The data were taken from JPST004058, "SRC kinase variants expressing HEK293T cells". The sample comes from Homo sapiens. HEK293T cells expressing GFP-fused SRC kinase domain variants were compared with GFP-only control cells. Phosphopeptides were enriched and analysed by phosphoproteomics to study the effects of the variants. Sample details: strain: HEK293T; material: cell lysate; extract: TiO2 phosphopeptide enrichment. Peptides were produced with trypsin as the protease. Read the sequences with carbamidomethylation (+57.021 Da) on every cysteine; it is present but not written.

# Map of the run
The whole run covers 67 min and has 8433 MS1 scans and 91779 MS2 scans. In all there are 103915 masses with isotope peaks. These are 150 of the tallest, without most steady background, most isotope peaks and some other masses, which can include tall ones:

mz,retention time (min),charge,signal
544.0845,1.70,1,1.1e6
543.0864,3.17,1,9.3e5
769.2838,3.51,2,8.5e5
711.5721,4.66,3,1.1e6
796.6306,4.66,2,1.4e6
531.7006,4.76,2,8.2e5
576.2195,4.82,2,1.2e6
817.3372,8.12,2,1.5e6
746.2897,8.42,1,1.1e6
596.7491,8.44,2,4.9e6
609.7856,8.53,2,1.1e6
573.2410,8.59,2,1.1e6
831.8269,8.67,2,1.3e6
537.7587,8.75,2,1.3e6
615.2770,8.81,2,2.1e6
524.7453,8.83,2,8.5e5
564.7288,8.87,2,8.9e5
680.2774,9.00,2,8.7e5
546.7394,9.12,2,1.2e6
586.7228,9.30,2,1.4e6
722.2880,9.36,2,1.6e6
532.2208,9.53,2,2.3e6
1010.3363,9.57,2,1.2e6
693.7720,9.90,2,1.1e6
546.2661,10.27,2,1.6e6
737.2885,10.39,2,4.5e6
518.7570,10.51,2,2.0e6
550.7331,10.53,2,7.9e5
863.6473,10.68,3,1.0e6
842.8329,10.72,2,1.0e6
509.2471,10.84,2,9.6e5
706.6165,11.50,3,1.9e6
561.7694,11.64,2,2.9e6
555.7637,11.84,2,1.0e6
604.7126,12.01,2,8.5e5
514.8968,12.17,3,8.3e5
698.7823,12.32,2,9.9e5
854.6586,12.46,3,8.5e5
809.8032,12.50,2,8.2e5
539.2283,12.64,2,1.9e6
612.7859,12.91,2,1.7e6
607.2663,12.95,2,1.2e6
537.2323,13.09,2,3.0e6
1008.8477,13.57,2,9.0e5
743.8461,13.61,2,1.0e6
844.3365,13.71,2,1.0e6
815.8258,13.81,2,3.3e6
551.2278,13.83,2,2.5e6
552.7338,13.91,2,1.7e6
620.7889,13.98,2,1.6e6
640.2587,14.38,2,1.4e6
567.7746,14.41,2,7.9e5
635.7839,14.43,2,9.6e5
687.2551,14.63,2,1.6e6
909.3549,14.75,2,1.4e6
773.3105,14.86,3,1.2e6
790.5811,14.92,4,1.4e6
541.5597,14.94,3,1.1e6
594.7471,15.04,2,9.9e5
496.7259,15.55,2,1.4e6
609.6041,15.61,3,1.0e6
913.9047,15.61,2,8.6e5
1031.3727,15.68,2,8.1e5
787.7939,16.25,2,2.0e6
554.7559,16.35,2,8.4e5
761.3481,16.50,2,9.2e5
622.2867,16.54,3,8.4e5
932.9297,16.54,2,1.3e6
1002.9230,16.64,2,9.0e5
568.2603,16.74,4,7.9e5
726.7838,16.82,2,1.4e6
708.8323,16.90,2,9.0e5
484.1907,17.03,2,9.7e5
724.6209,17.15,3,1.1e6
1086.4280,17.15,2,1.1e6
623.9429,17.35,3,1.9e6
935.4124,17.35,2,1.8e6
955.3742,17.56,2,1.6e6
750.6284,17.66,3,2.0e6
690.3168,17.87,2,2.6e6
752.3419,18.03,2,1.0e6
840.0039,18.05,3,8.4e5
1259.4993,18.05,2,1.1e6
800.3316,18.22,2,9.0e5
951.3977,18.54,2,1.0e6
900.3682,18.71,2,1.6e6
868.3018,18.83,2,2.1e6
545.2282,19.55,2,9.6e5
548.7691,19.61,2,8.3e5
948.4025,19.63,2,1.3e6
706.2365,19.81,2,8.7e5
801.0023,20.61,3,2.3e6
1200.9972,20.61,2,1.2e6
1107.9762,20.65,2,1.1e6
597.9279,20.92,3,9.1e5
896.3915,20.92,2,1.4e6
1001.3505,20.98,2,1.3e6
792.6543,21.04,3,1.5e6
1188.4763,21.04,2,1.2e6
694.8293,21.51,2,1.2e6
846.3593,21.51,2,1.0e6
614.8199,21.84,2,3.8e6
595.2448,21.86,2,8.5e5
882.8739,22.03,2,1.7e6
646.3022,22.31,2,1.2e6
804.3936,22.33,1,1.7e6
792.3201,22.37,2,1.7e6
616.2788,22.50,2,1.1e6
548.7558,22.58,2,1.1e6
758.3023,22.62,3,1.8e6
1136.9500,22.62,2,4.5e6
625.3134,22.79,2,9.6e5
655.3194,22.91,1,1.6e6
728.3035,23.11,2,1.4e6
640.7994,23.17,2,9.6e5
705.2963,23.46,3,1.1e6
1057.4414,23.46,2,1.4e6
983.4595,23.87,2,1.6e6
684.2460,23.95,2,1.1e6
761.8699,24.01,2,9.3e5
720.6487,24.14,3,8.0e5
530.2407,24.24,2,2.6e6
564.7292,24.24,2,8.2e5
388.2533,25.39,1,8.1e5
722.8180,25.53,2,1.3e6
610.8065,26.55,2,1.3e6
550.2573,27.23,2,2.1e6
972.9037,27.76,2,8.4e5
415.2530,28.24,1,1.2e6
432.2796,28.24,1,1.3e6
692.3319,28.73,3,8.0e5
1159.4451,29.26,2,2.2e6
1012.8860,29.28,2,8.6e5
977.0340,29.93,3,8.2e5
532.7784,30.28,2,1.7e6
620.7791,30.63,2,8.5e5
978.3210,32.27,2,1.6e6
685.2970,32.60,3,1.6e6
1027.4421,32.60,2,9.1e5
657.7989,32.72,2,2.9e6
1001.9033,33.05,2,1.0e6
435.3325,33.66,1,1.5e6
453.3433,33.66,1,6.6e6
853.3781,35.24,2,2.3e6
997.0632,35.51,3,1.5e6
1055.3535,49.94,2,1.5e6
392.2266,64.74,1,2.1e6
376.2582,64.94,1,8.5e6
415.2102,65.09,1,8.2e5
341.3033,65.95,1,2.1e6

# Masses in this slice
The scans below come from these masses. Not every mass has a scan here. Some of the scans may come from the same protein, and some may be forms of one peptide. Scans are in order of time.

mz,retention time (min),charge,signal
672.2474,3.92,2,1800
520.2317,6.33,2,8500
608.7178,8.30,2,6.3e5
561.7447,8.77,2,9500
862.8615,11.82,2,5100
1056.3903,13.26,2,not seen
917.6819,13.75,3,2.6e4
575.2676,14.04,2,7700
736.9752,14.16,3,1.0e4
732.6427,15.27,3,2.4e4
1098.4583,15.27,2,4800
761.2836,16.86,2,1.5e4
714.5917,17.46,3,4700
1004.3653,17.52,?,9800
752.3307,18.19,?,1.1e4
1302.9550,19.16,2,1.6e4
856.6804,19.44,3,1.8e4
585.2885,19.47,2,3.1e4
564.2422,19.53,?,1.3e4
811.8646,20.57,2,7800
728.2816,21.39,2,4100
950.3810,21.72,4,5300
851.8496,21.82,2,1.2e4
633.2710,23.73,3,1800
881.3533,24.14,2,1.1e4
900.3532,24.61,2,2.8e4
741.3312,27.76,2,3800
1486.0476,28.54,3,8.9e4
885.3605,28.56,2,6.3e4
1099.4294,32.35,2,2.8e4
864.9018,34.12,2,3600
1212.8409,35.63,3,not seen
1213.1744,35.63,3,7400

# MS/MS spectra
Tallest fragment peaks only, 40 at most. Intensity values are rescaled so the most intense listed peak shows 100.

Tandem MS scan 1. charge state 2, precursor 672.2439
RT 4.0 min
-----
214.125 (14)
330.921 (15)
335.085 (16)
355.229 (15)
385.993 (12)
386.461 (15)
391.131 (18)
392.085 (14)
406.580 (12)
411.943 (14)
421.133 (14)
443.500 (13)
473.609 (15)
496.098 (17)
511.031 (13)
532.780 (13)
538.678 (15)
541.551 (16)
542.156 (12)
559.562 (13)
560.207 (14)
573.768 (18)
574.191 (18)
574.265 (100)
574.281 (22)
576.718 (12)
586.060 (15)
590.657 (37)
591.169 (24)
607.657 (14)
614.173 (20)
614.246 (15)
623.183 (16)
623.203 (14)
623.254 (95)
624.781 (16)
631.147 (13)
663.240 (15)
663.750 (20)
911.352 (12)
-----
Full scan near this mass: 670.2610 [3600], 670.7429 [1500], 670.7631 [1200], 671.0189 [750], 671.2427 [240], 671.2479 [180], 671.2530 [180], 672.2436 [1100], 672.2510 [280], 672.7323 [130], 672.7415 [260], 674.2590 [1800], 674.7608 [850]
Peak assignments:
parent-H3PO4^2+	623.25
parent-H2O^2+	663.24
Interpretation: ERS(ph)DY(ph)DRSR
Match confidence: speculative
Runners-up: ERSDY(ph)DRS(ph)R, speculative; ERS(ph)DYDRS(ph)R, speculative
The doubt is over which residue is modified.
Protein: Serrate RNA effector molecule homolog (SRRT, Q9BXP5), if the peptide is right

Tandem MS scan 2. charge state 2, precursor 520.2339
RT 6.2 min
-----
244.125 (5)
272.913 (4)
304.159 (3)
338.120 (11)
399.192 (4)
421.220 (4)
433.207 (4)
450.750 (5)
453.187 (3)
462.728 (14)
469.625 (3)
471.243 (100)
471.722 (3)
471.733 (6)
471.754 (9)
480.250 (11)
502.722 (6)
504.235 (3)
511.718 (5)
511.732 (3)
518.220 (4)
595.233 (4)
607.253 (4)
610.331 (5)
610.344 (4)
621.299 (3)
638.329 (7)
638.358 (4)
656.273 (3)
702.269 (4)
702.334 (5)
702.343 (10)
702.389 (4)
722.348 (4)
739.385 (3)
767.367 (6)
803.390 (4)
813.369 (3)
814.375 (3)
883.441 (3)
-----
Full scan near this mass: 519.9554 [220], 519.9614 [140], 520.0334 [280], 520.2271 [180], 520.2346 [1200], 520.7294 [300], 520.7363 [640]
Peak assignments:
y2	304.16
b2	338.12
y3	433.21
parent-H3PO4^2+	471.24
y4	504.24
parent-NH3^2+	511.72
b4-H2O	518.22
b5	607.25
b6-H3PO4	638.33
y6	702.34
b7-H3PO4	767.37
Interpretation: RT(ph)PTAEER
Match confidence: firm
Protein: Alpha-ketoglutarate-dependent dioxygenase FTO (FTO, Q9C0B1)

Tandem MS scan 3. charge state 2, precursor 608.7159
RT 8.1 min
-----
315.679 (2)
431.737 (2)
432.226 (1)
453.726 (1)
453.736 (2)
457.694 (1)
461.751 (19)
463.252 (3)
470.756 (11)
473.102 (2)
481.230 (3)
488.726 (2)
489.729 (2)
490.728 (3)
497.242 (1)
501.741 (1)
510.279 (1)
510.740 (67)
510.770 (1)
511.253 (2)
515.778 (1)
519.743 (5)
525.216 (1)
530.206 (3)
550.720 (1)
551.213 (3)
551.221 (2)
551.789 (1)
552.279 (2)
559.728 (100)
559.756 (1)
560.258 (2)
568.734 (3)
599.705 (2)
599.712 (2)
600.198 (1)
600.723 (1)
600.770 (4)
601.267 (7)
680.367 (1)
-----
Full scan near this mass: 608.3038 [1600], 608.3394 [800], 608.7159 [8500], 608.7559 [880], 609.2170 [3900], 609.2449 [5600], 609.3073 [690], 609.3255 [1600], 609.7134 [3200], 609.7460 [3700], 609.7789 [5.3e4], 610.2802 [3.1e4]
Peak assignments:
parent-H3PO4^2+	559.73
parent-H2O^2+	599.71
parent-NH3^2+	600.20
Interpretation: CSY(ph)IS(ph)RDR
Match confidence: speculative
Runners-up: CS(ph)YIS(ph)RDR, speculative; CS(ph)Y(ph)ISRDR, speculative
The doubt is over which residue is modified.
Protein: Pappalysin-1 (PAPPA, Q13219), if the peptide is right

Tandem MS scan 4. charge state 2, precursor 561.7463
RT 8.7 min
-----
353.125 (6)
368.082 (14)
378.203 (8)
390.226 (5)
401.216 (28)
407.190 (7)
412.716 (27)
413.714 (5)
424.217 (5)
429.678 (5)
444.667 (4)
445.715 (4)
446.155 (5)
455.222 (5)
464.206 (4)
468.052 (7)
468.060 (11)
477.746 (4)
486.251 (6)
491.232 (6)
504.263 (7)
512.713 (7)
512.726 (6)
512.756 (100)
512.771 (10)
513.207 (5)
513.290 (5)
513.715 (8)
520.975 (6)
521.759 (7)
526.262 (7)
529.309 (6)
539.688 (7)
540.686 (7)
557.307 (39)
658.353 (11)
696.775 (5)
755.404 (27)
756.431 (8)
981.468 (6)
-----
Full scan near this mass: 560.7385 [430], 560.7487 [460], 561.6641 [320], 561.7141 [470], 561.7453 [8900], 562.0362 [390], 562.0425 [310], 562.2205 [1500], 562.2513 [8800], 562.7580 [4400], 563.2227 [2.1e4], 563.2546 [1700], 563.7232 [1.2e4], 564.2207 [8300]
Peak assignments:
b6-NH3^2+	353.13
b3	368.08
y6^2+	378.20
y3	401.22
y7-H3PO4^2+	412.72
parent-H3PO4^2+	512.76
y4	529.31
y5	658.35
y6	755.40
Interpretation: AES(ph)PEKPER
Match confidence: firm
Protein: Homeobox protein MSX-1 (MSX1, P28360)

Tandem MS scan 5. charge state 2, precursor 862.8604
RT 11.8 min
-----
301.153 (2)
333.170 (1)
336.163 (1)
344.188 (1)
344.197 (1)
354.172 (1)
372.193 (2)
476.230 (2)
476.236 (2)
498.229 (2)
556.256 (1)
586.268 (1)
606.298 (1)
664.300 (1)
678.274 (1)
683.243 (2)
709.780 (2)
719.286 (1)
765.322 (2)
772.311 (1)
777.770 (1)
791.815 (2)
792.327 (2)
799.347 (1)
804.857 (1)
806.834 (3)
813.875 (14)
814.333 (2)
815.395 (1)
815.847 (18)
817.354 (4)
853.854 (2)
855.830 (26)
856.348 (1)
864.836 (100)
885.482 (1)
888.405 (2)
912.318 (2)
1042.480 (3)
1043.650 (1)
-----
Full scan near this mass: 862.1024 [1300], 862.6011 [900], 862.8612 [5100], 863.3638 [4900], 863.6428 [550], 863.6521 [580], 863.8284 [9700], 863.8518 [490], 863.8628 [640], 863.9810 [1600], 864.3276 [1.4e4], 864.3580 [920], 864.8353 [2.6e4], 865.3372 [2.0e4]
Peak assignments:
b4	301.15
b5-H2O	354.17
b5	372.19
b7-H2O	498.23
y13-H3PO4^2+	556.26
b8	683.24
y18^2+	791.82
parent-H3PO4^2+	813.88
parent-H2O^2+	853.85
y10	888.41
y12	1042.48
Interpretation: AASAASGS(ph)PGPGEGSAGGEK
Match confidence: good
Protein: Transcription intermediary factor 1-beta (TRIM28, Q13263)

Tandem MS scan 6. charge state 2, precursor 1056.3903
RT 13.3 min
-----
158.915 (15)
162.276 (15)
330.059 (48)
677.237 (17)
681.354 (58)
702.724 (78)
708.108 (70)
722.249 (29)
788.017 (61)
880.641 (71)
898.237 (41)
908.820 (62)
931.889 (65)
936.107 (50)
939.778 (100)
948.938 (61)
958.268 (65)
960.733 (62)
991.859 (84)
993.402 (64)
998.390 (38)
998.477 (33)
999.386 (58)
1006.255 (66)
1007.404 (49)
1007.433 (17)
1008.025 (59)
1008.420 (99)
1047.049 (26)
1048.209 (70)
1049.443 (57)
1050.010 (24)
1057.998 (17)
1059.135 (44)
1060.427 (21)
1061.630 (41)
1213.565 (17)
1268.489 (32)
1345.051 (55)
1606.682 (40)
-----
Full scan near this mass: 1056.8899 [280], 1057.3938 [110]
Peak assignments:
b7	681.35
b10	998.48
parent-H3PO4^2+	1007.40
Interpretation: RGGHSSVSTES(ph)ESSS(ph)FHSS
Match confidence: speculative
Runners-up: RGGHSSVSTESESS(ph)S(ph)FHSS, speculative; RGGHSSVSTESES(ph)SS(ph)FHSS, speculative; RGGHSSVSTESESSS(ph)FHS(ph)S, speculative
The doubt is over which residue is modified.
Protein: C-X-C chemokine receptor type 4 (CXCR4, P61073), if the peptide is right

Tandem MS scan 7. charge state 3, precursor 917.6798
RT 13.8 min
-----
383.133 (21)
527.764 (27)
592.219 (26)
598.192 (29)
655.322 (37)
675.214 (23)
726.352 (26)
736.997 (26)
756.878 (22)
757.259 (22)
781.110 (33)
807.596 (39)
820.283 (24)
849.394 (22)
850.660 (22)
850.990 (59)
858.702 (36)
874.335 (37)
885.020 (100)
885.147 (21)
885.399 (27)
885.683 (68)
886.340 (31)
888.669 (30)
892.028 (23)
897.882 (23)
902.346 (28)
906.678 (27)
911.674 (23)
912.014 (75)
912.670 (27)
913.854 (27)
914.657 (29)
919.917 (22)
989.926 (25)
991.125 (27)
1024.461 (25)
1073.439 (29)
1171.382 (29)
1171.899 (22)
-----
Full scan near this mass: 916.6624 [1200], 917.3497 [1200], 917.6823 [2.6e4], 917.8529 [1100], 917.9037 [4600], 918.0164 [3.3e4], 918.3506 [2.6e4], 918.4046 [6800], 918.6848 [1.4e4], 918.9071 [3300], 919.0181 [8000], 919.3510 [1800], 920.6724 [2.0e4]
Peak assignments:
y9^2+	527.76
y5	655.32
b7-H3PO4	675.21
y6	726.35
y13^2+	756.88
parent-H3PO4^3+	885.02
y23^3+	888.67
y15^2+	897.88
parent-H2O^3+	911.67
parent-NH3^3+	912.01
y17^2+	989.93
y18^2+	1073.44
Interpretation: SDGACDS(ph)PSS(ph)DKENSSQIAQDHQK
Match confidence: speculative
Runners-up: SDGACDS(ph)PSSDKENSS(ph)QIAQDHQK, speculative; SDGACDS(ph)PSSDKENS(ph)SQIAQDHQK, speculative; SDGACDS(ph)PS(ph)SDKENSSQIAQDHQK, speculative
The doubt is over which residue is modified.
Protein: Tyrosine-protein kinase BAZ1B (BAZ1B, Q9UIG0), if the peptide is right

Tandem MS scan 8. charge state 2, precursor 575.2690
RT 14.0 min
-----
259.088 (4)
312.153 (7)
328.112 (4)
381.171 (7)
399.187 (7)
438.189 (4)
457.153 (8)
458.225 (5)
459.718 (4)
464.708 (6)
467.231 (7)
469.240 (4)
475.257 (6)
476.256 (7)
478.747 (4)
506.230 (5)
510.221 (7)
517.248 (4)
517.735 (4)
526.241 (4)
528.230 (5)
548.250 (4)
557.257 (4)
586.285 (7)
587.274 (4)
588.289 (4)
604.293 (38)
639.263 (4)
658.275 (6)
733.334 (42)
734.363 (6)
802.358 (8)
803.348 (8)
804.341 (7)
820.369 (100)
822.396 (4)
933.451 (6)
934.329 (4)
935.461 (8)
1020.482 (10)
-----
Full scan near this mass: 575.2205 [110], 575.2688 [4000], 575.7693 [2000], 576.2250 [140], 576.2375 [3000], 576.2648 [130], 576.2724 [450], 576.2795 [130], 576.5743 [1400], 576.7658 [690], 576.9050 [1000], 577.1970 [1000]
Peak assignments:
b3-H2O	312.15
b4-H2O	399.19
y4-NH3	458.23
y8^2+	467.23
y4	475.26
b5-H2O	528.23
y5-H2O	586.29
y5-NH3	587.27
y5	604.29
y6	733.33
y7-H2O	802.36
y7-NH3	803.35
y7	820.37
y8	933.45
y9	1020.48
Interpretation: ESLSEEEAQK
Match confidence: firm
Protein: Serrate RNA effector molecule homolog (SRRT, Q9BXP5)

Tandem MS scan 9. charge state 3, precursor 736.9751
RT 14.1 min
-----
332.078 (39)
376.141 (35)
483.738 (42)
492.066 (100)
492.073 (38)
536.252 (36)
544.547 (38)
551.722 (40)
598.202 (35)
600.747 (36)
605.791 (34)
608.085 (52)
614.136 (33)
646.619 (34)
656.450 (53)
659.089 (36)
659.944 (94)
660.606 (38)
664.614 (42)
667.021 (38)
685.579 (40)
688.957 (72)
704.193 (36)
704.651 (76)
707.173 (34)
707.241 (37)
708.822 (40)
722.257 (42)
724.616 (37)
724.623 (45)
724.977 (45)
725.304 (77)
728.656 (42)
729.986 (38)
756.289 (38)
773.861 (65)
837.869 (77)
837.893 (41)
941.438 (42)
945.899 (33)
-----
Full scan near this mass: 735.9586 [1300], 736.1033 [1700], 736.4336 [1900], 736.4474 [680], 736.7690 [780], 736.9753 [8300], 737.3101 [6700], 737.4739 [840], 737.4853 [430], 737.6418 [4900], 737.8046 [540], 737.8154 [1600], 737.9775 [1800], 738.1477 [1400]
Peak assignments:
y19^3+	659.94
y20^3+	688.96
y13^2+	708.82
Interpretation: GSSGCSEAGGAGHEEGRAS(ph)PLR
Match confidence: tentative
Runners-up: GSSGCS(ph)EAGGAGHEEGRASPLR, speculative; GS(ph)SGCSEAGGAGHEEGRASPLR, speculative; GSS(ph)GCSEAGGAGHEEGRASPLR, speculative
The doubt is over which residue is modified.
Protein: (E3-independent) E2 ubiquitin-conjugating enzyme (UBE2O, Q9C0C9), if the peptide is right

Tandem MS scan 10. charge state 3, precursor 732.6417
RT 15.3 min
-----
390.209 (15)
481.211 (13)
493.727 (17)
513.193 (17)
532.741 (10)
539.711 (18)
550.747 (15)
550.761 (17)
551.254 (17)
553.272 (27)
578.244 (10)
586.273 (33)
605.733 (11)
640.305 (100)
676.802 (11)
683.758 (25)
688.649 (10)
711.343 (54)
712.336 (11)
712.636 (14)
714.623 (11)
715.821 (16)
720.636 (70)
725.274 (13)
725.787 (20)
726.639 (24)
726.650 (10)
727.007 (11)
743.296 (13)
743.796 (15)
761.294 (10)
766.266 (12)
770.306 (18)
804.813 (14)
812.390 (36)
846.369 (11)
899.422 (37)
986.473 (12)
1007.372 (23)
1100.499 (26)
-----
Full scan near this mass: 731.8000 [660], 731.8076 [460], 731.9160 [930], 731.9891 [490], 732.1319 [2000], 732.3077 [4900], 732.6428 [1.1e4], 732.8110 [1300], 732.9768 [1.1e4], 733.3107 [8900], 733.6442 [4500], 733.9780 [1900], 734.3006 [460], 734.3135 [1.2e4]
Peak assignments:
y4	390.21
y10^2+	493.73
b9^2+	513.19
b10-H2O^2+	539.71
y12^2+	550.75
y5	553.27
y13^2+	586.27
b12^2+	605.73
y6	640.31
b14-H2O^2+	683.76
y7	711.34
y16^2+	715.82
parent-H2O^3+	726.64
b15^2+	743.30
b15^2+ iso1	743.80
b6	766.27
b16-NH3^2+	770.31
y8	812.39
y9	899.42
b9-H2O	1007.37
y12	1100.50
Interpretation: EDKS(ph)PETGTAGGSSTASYSAGR
Match confidence: good
Protein: Biorientation of chromosomes in cell division protein 1-like 1 (BOD1L1, Q8NFC6)

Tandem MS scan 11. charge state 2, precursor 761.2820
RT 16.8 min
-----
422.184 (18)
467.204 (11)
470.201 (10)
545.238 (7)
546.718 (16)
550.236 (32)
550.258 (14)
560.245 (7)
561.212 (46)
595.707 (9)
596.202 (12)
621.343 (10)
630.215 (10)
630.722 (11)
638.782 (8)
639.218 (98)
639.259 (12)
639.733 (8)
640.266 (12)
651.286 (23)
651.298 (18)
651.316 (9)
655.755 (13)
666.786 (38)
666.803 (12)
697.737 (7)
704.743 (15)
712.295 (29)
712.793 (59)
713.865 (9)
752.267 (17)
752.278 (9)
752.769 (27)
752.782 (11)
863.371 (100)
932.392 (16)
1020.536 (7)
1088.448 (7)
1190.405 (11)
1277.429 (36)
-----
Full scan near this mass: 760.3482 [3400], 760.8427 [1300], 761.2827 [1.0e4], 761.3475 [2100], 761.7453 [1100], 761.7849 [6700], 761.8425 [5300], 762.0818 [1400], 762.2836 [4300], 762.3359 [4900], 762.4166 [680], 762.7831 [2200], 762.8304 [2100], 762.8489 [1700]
Peak assignments:
y3	422.18
y9-H3PO4^2+	546.72
y4	550.24
b5-H3PO4	561.21
y9^2+	595.71
y10-H2O^2+	630.22
y10-H2O^2+ iso1	630.72
y10^2+	639.22
y5	651.29
y11-H3PO4^2+	655.76
y11^2+	704.74
parent-H3PO4^2+	712.30
parent-H2O^2+	752.28
parent-NH3^2+	752.77
parent-H2O^2+ iso1	752.78
y7	863.37
y8-H3PO4	932.39
y9	1190.41
y10	1277.43
Interpretation: IMSCS(ph)PDTQCSR
Match confidence: firm
Protein: (E3-independent) E2 ubiquitin-conjugating enzyme (UBE2O, Q9C0C9)

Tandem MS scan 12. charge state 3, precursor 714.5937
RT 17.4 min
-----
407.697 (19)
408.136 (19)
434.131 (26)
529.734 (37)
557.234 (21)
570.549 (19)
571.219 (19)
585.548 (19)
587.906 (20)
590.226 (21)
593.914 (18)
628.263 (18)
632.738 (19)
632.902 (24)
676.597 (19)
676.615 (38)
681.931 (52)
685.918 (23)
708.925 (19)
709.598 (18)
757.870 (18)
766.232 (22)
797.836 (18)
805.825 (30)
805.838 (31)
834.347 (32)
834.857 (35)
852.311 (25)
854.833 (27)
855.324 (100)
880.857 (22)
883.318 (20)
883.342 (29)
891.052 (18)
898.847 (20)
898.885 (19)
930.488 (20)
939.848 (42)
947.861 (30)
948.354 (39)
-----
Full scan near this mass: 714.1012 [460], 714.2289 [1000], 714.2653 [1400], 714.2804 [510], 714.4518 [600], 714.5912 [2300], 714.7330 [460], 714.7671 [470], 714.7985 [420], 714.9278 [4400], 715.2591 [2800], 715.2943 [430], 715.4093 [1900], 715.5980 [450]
Peak assignments:
b4	434.13
y11-H3PO4^2+	628.26
parent-H3PO4^3+	681.93
parent-NH3^3+	708.93
y14-H3PO4^2+	805.84
y15-H3PO4^2+	834.35
y14^2+	854.83
y15^2+	883.34
y16-H3PO4^2+	898.85
y16^2+	947.86
y16^2+ iso1	948.35
Interpretation: SCEGPEEESEDDS(ph)HLEGR
Match confidence: tentative
Runners-up: SCEGPEEES(ph)EDDSHLEGR, speculative
The doubt is over which residue is modified.
Protein: Alpha-ketoglutarate-dependent dioxygenase FTO (FTO, Q9C0B1), if the peptide is right

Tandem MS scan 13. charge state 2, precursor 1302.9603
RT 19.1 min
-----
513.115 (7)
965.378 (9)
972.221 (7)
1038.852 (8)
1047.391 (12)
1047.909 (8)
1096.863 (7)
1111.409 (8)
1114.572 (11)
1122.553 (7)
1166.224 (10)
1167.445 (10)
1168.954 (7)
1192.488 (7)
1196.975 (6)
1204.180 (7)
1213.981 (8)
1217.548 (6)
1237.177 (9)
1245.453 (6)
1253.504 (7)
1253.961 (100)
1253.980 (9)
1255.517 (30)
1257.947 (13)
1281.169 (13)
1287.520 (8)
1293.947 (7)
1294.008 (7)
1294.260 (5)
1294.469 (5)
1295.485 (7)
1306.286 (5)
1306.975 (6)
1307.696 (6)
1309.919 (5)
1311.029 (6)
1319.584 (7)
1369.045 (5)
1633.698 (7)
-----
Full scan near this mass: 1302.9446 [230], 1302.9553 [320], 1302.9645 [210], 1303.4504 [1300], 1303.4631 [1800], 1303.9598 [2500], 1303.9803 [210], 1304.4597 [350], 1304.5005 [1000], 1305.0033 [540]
Peak assignments:
b4	513.12
b7	972.22
y18^2+	1111.41
y19^2+	1168.95
parent-H3PO4^2+	1253.96
parent-H2O^2+	1293.95
y14	1633.70
Interpretation: S(ph)TDEY(ph)SEADEEEEEEEGKPSR
Match confidence: speculative
Runners-up: S(ph)TDEYSEADEEEEEEEGKPS(ph)R, speculative; S(ph)TDEYS(ph)EADEEEEEEEGKPSR, speculative
The doubt is over which residue is modified.
Protein: Remodeling and spacing factor 1 (RSF1, Q96T23), if the peptide is right

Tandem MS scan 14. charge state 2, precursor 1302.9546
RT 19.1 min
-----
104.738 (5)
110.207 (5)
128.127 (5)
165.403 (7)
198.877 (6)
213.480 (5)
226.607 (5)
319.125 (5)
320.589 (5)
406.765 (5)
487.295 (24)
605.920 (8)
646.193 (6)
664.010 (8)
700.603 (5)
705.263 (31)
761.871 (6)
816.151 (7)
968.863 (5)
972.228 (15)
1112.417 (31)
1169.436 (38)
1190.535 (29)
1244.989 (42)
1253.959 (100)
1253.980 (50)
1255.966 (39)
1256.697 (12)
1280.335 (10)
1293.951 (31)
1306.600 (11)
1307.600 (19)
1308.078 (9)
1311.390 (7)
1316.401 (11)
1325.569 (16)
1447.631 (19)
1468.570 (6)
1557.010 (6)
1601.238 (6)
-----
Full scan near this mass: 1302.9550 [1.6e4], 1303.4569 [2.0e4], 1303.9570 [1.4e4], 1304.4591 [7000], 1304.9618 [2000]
Peak assignments:
y4	487.30
b7	972.23
parent-H3PO4^2+	1253.96
parent-H2O^2+	1293.95
y12	1447.63
Interpretation: S(ph)TDEY(ph)SEADEEEEEEEGKPSR
Match confidence: speculative
Runners-up: S(ph)TDEYS(ph)EADEEEEEEEGKPSR, speculative; S(ph)T(ph)DEYSEADEEEEEEEGKPSR, speculative
The doubt is over which residue is modified.
Protein: Remodeling and spacing factor 1 (RSF1, Q96T23), if the peptide is right

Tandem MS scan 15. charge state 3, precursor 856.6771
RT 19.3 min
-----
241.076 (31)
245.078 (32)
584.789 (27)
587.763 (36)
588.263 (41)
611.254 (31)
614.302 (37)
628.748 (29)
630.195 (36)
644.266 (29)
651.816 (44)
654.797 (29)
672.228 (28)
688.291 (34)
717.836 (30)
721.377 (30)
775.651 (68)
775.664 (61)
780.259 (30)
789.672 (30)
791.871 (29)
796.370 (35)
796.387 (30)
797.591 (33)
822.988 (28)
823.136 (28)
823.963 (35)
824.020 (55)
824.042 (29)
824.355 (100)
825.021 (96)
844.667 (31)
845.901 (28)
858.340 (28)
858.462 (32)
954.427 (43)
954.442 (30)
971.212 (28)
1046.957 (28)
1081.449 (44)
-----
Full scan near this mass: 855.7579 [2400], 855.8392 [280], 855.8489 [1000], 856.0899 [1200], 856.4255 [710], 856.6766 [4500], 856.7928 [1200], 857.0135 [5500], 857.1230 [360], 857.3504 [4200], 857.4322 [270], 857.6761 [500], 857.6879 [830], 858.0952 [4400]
Peak assignments:
b2	245.08
y10^2+	587.76
y10^2+ iso1	588.26
y11^2+	651.82
parent-H3PO4^3+	824.02
parent-H3PO4^3+ iso1	824.36
y15^2+	845.90
Interpretation: DEY(ph)SSSETTGEKPEQNDDDTIK
Match confidence: speculative
Runners-up: DEYSS(ph)SETTGEKPEQNDDDTIK, speculative; DEYS(ph)SSETTGEKPEQNDDDTIK, speculative; DEYSSS(ph)ETTGEKPEQNDDDTIK, speculative
The doubt is over which residue is modified.
Protein: Biorientation of chromosomes in cell division protein 1-like 1 (BOD1L1, Q8NFC6), if the peptide is right

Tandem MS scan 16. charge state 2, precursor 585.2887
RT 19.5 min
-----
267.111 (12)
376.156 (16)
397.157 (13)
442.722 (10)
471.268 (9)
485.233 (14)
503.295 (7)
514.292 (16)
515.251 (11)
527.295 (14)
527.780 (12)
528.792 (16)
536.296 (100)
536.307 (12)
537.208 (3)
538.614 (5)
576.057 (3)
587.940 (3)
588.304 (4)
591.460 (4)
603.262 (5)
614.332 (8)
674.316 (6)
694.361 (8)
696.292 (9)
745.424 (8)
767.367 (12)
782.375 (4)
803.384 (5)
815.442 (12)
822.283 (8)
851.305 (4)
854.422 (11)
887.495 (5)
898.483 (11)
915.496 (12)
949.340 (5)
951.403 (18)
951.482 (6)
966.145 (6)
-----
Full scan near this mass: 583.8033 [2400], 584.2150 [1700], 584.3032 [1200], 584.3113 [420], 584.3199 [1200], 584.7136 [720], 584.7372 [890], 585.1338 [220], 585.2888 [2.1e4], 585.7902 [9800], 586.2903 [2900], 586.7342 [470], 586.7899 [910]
Peak assignments: no assignments
Interpretation: none found

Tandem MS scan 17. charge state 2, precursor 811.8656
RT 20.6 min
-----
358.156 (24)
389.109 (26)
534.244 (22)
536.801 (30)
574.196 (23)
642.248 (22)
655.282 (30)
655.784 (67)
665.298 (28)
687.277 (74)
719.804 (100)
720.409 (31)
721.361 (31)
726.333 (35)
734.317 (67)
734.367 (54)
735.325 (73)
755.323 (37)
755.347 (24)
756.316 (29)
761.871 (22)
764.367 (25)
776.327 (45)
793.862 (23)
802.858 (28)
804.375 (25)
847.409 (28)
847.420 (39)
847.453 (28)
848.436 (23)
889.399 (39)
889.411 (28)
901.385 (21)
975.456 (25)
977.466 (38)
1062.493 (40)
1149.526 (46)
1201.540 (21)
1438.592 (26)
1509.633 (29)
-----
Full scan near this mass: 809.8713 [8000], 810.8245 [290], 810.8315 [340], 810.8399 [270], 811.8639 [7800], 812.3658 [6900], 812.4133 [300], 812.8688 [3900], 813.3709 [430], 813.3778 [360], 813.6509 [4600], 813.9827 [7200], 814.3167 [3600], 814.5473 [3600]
Peak assignments:
y4	534.24
y11^2+	655.28
y12^2+	719.80
y6	734.32
y13^2+	755.32
b7	776.33
parent-H2O^2+	802.86
y7	847.41
b8	889.41
y8	975.46
y9	1062.49
y10	1149.53
y12	1438.59
y13	1509.63
Interpretation: IAECSSQLAEEEEK
Match confidence: firm
Protein: Myosin-10 (MYH10, P35580)

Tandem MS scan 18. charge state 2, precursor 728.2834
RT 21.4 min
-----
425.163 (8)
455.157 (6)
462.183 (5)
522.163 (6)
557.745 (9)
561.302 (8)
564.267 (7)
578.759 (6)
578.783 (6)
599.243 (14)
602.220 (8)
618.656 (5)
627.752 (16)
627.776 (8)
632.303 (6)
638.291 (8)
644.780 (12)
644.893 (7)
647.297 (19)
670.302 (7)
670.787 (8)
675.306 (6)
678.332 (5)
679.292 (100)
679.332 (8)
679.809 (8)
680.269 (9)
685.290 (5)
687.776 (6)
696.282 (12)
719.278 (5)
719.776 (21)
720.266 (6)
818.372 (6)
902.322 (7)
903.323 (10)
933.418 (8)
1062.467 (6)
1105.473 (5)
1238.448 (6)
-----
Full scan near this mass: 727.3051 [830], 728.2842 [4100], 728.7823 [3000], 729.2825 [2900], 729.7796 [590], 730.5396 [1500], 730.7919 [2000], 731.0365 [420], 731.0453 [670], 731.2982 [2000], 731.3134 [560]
Peak assignments:
b4-H3PO4	425.16
y10^2+	644.78
b6-H3PO4	675.31
parent-H3PO4^2+	679.29
parent-CH4SO^2+	696.28
parent-H2O^2+	719.28
parent-NH3^2+	719.78
b7	902.32
y7	933.42
y8	1062.47
Interpretation: S(ph)PEEHLEEM(ox)MK
Match confidence: tentative
Runners-up: S(ph)PEEHLEEMM(ox)K, tentative
The doubt is over which residue is modified.
Protein: Tyrosine-protein kinase BAZ1B (BAZ1B, Q9UIG0)

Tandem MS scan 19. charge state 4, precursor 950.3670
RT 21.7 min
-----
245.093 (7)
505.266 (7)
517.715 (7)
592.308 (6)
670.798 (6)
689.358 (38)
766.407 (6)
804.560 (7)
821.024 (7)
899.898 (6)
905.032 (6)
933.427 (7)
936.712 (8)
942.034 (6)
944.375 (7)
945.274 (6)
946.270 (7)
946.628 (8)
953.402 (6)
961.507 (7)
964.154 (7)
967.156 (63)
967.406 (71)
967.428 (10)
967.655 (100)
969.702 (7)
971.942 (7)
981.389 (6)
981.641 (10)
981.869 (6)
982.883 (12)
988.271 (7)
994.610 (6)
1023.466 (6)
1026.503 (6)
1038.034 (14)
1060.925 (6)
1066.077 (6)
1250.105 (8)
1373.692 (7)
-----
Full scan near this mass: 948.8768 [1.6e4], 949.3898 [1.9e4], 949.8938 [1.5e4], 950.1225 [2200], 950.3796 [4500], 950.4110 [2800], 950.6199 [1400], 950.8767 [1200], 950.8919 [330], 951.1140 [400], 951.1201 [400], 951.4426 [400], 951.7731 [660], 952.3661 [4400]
Peak assignments:
y5	505.27
y6	592.31
y7	689.36
y9	933.43
b16^2+	981.87
Interpretation: S(ph)VSDPVEDKKEQES(ph)DEEEEEEEEDEPSGATTR
Match confidence: speculative
Runners-up: SVS(ph)DPVEDKKEQES(ph)DEEEEEEEEDEPSGATTR, speculative; S(ph)VS(ph)DPVEDKKEQESDEEEEEEEEDEPSGATTR, speculative
The doubt is over which residue is modified.
Protein: Biorientation of chromosomes in cell division protein 1-like 1 (BOD1L1, Q8NFC6), if the peptide is right

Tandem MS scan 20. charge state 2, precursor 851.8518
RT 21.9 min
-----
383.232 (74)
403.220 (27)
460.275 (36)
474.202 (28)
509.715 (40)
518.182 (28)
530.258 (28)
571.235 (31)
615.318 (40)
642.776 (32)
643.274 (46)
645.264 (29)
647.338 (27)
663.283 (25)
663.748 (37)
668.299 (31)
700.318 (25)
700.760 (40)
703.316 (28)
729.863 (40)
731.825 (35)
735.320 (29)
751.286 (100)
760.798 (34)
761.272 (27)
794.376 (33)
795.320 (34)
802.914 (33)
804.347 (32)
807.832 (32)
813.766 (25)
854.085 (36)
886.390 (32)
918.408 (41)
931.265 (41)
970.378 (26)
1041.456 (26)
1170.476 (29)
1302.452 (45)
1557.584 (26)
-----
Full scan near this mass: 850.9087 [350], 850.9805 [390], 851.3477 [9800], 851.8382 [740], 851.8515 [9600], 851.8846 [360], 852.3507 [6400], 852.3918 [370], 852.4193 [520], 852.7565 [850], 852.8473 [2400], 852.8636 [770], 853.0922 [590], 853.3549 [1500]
Peak assignments:
b4	474.20
y5-H2O	645.26
y5	663.28
y12-NH3^2+	751.29
y13^2+	795.32
Interpretation: IAECSS(ph)QLAEEEEK
Match confidence: tentative
Runners-up: IAECS(ph)SQLAEEEEK, speculative
The doubt is over which residue is modified.
Protein: Myosin-10 (MYH10, P35580), if the peptide is right

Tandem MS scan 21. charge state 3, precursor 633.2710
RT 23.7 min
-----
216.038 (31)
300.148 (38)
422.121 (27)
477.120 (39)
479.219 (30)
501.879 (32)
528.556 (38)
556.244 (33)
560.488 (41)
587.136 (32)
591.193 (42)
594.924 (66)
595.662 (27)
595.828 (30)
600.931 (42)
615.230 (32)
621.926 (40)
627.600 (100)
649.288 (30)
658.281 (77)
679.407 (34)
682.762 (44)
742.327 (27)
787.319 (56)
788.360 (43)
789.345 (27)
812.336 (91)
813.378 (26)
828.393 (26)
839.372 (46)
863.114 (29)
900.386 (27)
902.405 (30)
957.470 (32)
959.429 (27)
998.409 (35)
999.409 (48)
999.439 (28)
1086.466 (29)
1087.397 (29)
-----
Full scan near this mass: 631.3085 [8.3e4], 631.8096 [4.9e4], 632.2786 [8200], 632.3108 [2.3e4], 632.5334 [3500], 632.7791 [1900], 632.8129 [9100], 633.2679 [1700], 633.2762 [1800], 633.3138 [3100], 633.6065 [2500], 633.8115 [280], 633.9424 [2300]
Peak assignments:
b8^2+	479.22
y8^2+	556.24
parent-NH3^3+	627.60
y4	649.29
b5	658.28
b6	787.32
y5	812.34
y7	998.41
b9	1086.47
Interpretation: DQREEELGEYY(ph)MKK
Match confidence: fair
Runners-up: DQREEELGEY(ph)YMKK, speculative
The doubt is over which residue is modified.
Protein: Transcription elongation factor SPT5 (SUPT5H, O00267)

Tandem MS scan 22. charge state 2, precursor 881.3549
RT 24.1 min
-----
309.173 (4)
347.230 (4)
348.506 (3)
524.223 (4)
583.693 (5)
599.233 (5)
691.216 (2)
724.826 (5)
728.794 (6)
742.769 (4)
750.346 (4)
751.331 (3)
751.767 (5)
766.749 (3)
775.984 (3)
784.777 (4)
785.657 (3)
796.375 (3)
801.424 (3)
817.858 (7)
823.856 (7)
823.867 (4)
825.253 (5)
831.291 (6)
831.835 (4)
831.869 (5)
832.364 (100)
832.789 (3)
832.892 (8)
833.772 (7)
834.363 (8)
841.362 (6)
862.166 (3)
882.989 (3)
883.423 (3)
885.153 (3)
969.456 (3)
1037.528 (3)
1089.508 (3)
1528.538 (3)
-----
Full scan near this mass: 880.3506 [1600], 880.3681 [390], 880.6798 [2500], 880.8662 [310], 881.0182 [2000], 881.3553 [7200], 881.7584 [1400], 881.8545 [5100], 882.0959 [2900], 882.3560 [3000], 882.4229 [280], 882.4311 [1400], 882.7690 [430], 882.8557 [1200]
Peak assignments:
y3	347.23
b4	524.22
b5	691.22
parent-H3PO4^2+	832.36
b12	1528.54
Interpretation: RLSS(ph)S(ph)ESEESYLSK
Match confidence: speculative
Runners-up: RLS(ph)SS(ph)ESEESYLSK, speculative; RLSS(ph)SES(ph)EESYLSK, speculative; RLSS(ph)SESEES(ph)YLSK, speculative
The doubt is over which residue is modified.
Protein: Remodeling and spacing factor 1 (RSF1, Q96T23), if the peptide is right

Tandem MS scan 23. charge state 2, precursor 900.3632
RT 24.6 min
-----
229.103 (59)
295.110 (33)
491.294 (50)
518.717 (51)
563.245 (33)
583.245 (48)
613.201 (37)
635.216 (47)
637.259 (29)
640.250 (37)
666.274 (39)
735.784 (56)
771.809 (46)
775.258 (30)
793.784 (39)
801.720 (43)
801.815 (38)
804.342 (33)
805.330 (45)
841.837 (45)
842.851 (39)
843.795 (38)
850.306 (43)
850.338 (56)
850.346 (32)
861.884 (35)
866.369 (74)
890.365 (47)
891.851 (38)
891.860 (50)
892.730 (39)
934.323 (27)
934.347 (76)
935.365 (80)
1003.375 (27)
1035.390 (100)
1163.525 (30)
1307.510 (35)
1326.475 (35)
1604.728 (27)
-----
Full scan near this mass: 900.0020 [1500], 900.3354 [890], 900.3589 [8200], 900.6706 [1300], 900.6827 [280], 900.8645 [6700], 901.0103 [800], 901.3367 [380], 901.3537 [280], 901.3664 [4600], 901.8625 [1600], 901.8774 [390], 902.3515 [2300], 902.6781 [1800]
Peak assignments:
b6	637.26
y13^2+	735.78
b8	866.37
parent-NH3^2+	891.85
y8	934.35
y9	1035.39
y12	1307.51
Interpretation: TPMYGSQTPMY(ph)GSGSR
Match confidence: good
Protein: Transcription elongation factor SPT5 (SUPT5H, O00267)

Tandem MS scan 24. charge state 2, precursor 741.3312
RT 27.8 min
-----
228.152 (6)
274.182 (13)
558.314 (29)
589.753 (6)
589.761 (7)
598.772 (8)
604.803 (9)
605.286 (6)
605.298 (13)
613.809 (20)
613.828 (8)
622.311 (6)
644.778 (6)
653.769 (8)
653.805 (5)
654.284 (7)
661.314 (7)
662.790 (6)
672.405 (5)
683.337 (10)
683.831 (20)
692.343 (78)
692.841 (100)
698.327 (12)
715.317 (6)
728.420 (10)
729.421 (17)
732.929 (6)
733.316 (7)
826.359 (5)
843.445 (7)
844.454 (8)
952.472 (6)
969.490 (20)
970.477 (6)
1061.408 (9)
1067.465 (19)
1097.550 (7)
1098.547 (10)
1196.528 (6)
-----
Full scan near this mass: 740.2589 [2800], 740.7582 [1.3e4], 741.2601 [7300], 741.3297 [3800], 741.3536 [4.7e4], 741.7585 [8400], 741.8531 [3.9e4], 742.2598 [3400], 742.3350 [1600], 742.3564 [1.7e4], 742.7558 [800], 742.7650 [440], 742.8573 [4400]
Peak assignments:
y4	558.31
y10-NH3^2+	589.75
b12-H3PO4^2+	605.29
parent-H3PO4^2+	692.34
parent-H3PO4^2+ iso1	692.84
y6	728.42
b9-H3PO4	826.36
y7	843.45
y9-H3PO4	969.49
b10	1061.41
y9	1067.47
y10-H3PO4	1097.55
Interpretation: SAQQGS(ph)DGLHFVR
Match confidence: good
Runners-up: S(ph)AQQGSDGLHFVR, speculative
The doubt is over which residue is modified.
Protein: WD repeat-containing protein 62 (WDR62, O43379)

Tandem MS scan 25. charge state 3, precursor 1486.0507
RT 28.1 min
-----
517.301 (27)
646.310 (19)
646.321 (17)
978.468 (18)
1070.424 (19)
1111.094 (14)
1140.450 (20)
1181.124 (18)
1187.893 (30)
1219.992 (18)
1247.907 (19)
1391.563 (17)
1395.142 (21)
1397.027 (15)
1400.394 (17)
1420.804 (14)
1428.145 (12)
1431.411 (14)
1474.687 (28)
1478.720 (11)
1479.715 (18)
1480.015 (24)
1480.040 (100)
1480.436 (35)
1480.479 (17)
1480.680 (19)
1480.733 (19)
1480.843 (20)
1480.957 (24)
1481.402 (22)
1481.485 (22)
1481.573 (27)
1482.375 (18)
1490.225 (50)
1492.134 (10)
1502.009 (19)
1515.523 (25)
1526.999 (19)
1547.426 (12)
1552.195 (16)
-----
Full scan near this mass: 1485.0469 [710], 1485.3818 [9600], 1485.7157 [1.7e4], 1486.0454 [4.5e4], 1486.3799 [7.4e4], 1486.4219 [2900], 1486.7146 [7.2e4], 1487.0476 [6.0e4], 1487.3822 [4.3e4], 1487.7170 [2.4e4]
Peak assignments: no assignments
Interpretation: no confident match

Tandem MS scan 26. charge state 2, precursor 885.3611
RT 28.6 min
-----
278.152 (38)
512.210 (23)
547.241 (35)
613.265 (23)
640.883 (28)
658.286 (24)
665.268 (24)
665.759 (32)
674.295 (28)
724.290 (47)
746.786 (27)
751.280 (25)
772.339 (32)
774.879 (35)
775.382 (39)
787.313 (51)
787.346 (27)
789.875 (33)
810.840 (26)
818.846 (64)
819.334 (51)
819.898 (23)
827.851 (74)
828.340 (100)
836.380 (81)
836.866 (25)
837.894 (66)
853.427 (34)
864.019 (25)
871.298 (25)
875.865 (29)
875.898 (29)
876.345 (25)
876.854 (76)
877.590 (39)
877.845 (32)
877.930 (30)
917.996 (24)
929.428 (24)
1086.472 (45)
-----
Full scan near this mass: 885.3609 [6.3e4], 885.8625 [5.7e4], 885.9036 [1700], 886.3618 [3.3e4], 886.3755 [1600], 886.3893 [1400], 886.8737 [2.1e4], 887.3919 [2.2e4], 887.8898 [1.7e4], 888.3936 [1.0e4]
Peak assignments:
y2	278.15
b4-NH3	512.21
b5	658.29
b11^2+	746.79
b6	787.31
y12-H2O^2+	818.85
y12-NH3^2+	819.33
y12^2+	827.85
parent-H3PO4^2+	836.38
parent-H2O^2+	876.35
parent-NH3^2+	876.85
b9	1086.47
Interpretation: DQREEELGEYY(ph)MK
Match confidence: tentative
Runners-up: DQREEELGEY(ph)YMK, speculative
The doubt is over which residue is modified.
Protein: Transcription elongation factor SPT5 (SUPT5H, O00267)

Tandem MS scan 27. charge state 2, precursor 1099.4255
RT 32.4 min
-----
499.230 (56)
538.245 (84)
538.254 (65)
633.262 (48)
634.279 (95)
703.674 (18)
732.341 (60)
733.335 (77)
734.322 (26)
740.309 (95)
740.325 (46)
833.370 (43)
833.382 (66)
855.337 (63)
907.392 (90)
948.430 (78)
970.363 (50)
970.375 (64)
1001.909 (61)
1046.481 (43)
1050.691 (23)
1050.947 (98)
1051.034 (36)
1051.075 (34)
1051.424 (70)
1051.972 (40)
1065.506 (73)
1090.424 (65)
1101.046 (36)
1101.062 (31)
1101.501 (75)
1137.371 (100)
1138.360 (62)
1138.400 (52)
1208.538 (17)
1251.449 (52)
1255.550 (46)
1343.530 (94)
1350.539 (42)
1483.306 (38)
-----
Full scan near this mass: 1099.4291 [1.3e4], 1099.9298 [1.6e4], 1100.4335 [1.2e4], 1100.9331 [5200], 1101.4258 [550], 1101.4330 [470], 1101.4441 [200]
Peak assignments:
y4	538.25
b7	633.26
b8	732.34
y13-H3PO4^2+	734.32
y6	740.31
y7	855.34
y8	970.36
parent-H2O^2+	1090.42
b13	1343.53
Interpretation: TSAAACAVT(ph)DLSDDSDFDEK
Match confidence: tentative
Runners-up: TSAAACAVTDLS(ph)DDSDFDEK, speculative
The doubt is over which residue is modified.
Protein: Something about silencing protein 10 (UTP3, Q9NQZ2)

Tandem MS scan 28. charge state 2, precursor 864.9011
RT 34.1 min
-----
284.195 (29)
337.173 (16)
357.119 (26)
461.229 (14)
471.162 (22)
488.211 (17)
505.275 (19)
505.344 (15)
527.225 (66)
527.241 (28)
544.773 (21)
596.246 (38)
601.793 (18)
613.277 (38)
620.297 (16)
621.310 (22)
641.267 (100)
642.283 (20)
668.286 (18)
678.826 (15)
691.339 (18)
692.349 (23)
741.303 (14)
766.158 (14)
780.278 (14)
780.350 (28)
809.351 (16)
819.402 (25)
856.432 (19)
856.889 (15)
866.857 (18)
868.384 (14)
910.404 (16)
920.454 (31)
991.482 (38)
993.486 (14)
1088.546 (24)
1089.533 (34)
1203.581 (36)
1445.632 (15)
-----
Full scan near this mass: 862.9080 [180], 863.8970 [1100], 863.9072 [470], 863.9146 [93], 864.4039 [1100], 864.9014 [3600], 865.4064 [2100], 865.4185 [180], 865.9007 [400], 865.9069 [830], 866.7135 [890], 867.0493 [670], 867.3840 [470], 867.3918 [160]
Peak assignments:
b3	284.20
internal-IY(ph)	357.12
internal-IY(ph)N	471.16
y4	505.28
b4	527.23
y10^2+	544.77
y11^2+	601.79
a5	613.28
y5	620.30
b5	641.27
y6	691.34
b7	809.35
y7	819.40
b8	910.40
y8	920.45
y9	991.48
y10	1088.55
y12	1445.63
Interpretation: AVIY(ph)NPATQADWTAK
Match confidence: firm
Protein: Myosin-10 (MYH10, P35580)

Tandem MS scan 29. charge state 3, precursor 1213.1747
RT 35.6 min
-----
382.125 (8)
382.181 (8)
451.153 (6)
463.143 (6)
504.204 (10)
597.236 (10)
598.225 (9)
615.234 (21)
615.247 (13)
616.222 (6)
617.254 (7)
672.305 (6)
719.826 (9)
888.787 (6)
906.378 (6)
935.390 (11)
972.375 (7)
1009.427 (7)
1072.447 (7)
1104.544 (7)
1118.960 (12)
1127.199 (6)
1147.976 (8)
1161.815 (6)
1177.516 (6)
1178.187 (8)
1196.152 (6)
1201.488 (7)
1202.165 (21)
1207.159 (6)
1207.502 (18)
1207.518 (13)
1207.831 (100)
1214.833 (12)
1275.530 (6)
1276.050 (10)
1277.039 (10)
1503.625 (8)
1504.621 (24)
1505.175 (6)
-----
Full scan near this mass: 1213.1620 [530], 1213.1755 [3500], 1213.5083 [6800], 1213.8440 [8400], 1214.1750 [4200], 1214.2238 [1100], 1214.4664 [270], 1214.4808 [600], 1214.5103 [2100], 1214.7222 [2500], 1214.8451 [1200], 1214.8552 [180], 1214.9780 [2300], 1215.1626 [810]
Peak assignments:
b6	504.20
b7-NH3	615.23
y17^2+	906.38
b10-NH3	972.38
y11	1177.52
parent-H2O^3+	1207.16
parent-NH3^3+	1207.50
y24^2+	1275.53
y28^2+	1503.63
Interpretation: QGSGSSQPMEVQEGYGFGSGDDPYSSAEPHVS(ph)GVK
Match confidence: speculative
Runners-up: QGSGSSQPMEVQEGYGFGSGDDPYSS(ph)AEPHVSGVK, speculative; QGSGSSQPMEVQEGYGFGSGDDPYS(ph)SAEPHVSGVK, speculative; QGSGSSQPMEVQEGYGFGSGDDPY(ph)SSAEPHVSGVK, speculative
The doubt is over which residue is modified.
Protein: Transcription intermediary factor 1-beta (TRIM28, Q13263), if the peptide is right

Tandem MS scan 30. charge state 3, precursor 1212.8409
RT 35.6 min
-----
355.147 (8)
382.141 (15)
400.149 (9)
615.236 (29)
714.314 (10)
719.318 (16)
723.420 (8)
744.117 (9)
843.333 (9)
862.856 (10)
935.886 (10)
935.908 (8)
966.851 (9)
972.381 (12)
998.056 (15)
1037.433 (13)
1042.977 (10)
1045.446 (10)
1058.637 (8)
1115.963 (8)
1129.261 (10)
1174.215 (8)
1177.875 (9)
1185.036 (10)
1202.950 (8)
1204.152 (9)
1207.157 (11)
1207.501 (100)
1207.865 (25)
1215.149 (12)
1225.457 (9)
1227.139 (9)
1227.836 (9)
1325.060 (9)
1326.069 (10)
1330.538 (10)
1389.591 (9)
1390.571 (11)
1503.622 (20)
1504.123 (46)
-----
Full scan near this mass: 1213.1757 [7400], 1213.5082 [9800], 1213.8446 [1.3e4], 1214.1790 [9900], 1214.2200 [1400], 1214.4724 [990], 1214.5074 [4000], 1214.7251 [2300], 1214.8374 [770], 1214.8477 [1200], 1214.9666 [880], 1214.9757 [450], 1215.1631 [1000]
Peak assignments:
b5-H2O	382.14
b5	400.15
b7	615.24
y13^2+	719.32
y7	723.42
y16^2+	862.86
parent-NH3^3+	1207.16
y25^2+	1325.06
y26^2+	1389.59
Interpretation: (pyro)-QGSGSSQPM(ox)EVQEGYGFGSGDDPY(ph)SSAEPHVSGVK
Match confidence: tentative
Protein: Transcription intermediary factor 1-beta (TRIM28, Q13263), if the peptide is right

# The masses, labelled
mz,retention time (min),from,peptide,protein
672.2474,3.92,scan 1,ERS(ph)DY(ph)DRSR (only a guess),"SRRT, if the peptide is right"
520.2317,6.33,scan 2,RT(ph)PTAEER,FTO
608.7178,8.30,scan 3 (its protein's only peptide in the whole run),CSY(ph)IS(ph)RDR (only a guess),"PAPPA, if the peptide is right (rests on one peptide)"
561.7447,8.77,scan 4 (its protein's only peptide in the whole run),AES(ph)PEKPER,MSX1 (rests on one peptide)
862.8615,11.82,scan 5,AASAASGS(ph)PGPGEGSAGGEK,TRIM28
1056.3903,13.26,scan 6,RGGHSSVSTES(ph)ESSS(ph)FHSS (only a guess),"CXCR4, if the peptide is right"
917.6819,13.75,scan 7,SDGACDS(ph)PSS(ph)DKENSSQIAQDHQK (only a guess),"BAZ1B, if the peptide is right"
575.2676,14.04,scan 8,ESLSEEEAQK,SRRT
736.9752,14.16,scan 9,GSSGCSEAGGAGHEEGRAS(ph)PLR (only a guess),"UBE2O, if the peptide is right"
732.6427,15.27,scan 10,EDKS(ph)PETGTAGGSSTASYSAGR,BOD1L1
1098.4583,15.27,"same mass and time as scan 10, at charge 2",EDKS(ph)PETGTAGGSSTASYSAGR,BOD1L1
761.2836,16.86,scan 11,IMSCS(ph)PDTQCSR,UBE2O
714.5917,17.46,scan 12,SCEGPEEESEDDS(ph)HLEGR (only a guess),"FTO, if the peptide is right"
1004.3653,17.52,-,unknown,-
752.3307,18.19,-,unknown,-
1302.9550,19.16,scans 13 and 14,S(ph)TDEY(ph)SEADEEEEEEEGKPSR (only a guess),"RSF1, if the peptide is right"
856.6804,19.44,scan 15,DEY(ph)SSSETTGEKPEQNDDDTIK (only a guess),"BOD1L1, if the peptide is right"
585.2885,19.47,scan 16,unknown,-
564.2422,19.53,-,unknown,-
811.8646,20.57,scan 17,IAECSSQLAEEEEK,MYH10
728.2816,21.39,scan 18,S(ph)PEEHLEEM(ox)MK (site uncertain),BAZ1B
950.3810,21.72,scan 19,S(ph)VSDPVEDKKEQES(ph)DEEEEEEEEDEPSGATTR (only a guess),"BOD1L1, if the peptide is right"
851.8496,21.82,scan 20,IAECSS(ph)QLAEEEEK (only a guess),"MYH10, if the peptide is right"
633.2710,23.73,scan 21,DQREEELGEYY(ph)MKK (site uncertain),SUPT5H
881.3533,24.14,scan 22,RLSS(ph)S(ph)ESEESYLSK (only a guess),"RSF1, if the peptide is right"
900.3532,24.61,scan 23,TPMYGSQTPMY(ph)GSGSR,SUPT5H
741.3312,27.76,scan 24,SAQQGS(ph)DGLHFVR (site uncertain),WDR62
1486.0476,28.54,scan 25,unknown,-
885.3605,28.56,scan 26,DQREEELGEYY(ph)MK (site uncertain),SUPT5H
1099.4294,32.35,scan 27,TSAAACAVT(ph)DLSDDSDFDEK (site uncertain),UTP3
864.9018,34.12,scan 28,AVIY(ph)NPATQADWTAK,MYH10
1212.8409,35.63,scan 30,(pyro)-QGSGSSQPM(ox)EVQEGYGFGSGDDPY(ph)SSAEPHVSGVK (uncertain),"TRIM28, if the peptide is right"
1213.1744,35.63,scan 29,QGSGSSQPMEVQEGYGFGSGDDPYSSAEPHVS(ph)GVK (only a guess),"TRIM28, if the peptide is right"

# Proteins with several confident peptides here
- Scans 17 and 28: 2 peptides of Myosin-10 (MYH10, P35580). These scans cover residues 19-33 and 1008-1021 of its 1976 residues. Scan 20 may belong here too.
- Scans 21, 23 and 26: 3 peptides of Transcription elongation factor SPT5 (SUPT5H, O00267). These scans cover residues 131-144 and 768-783 of its 1087 residues.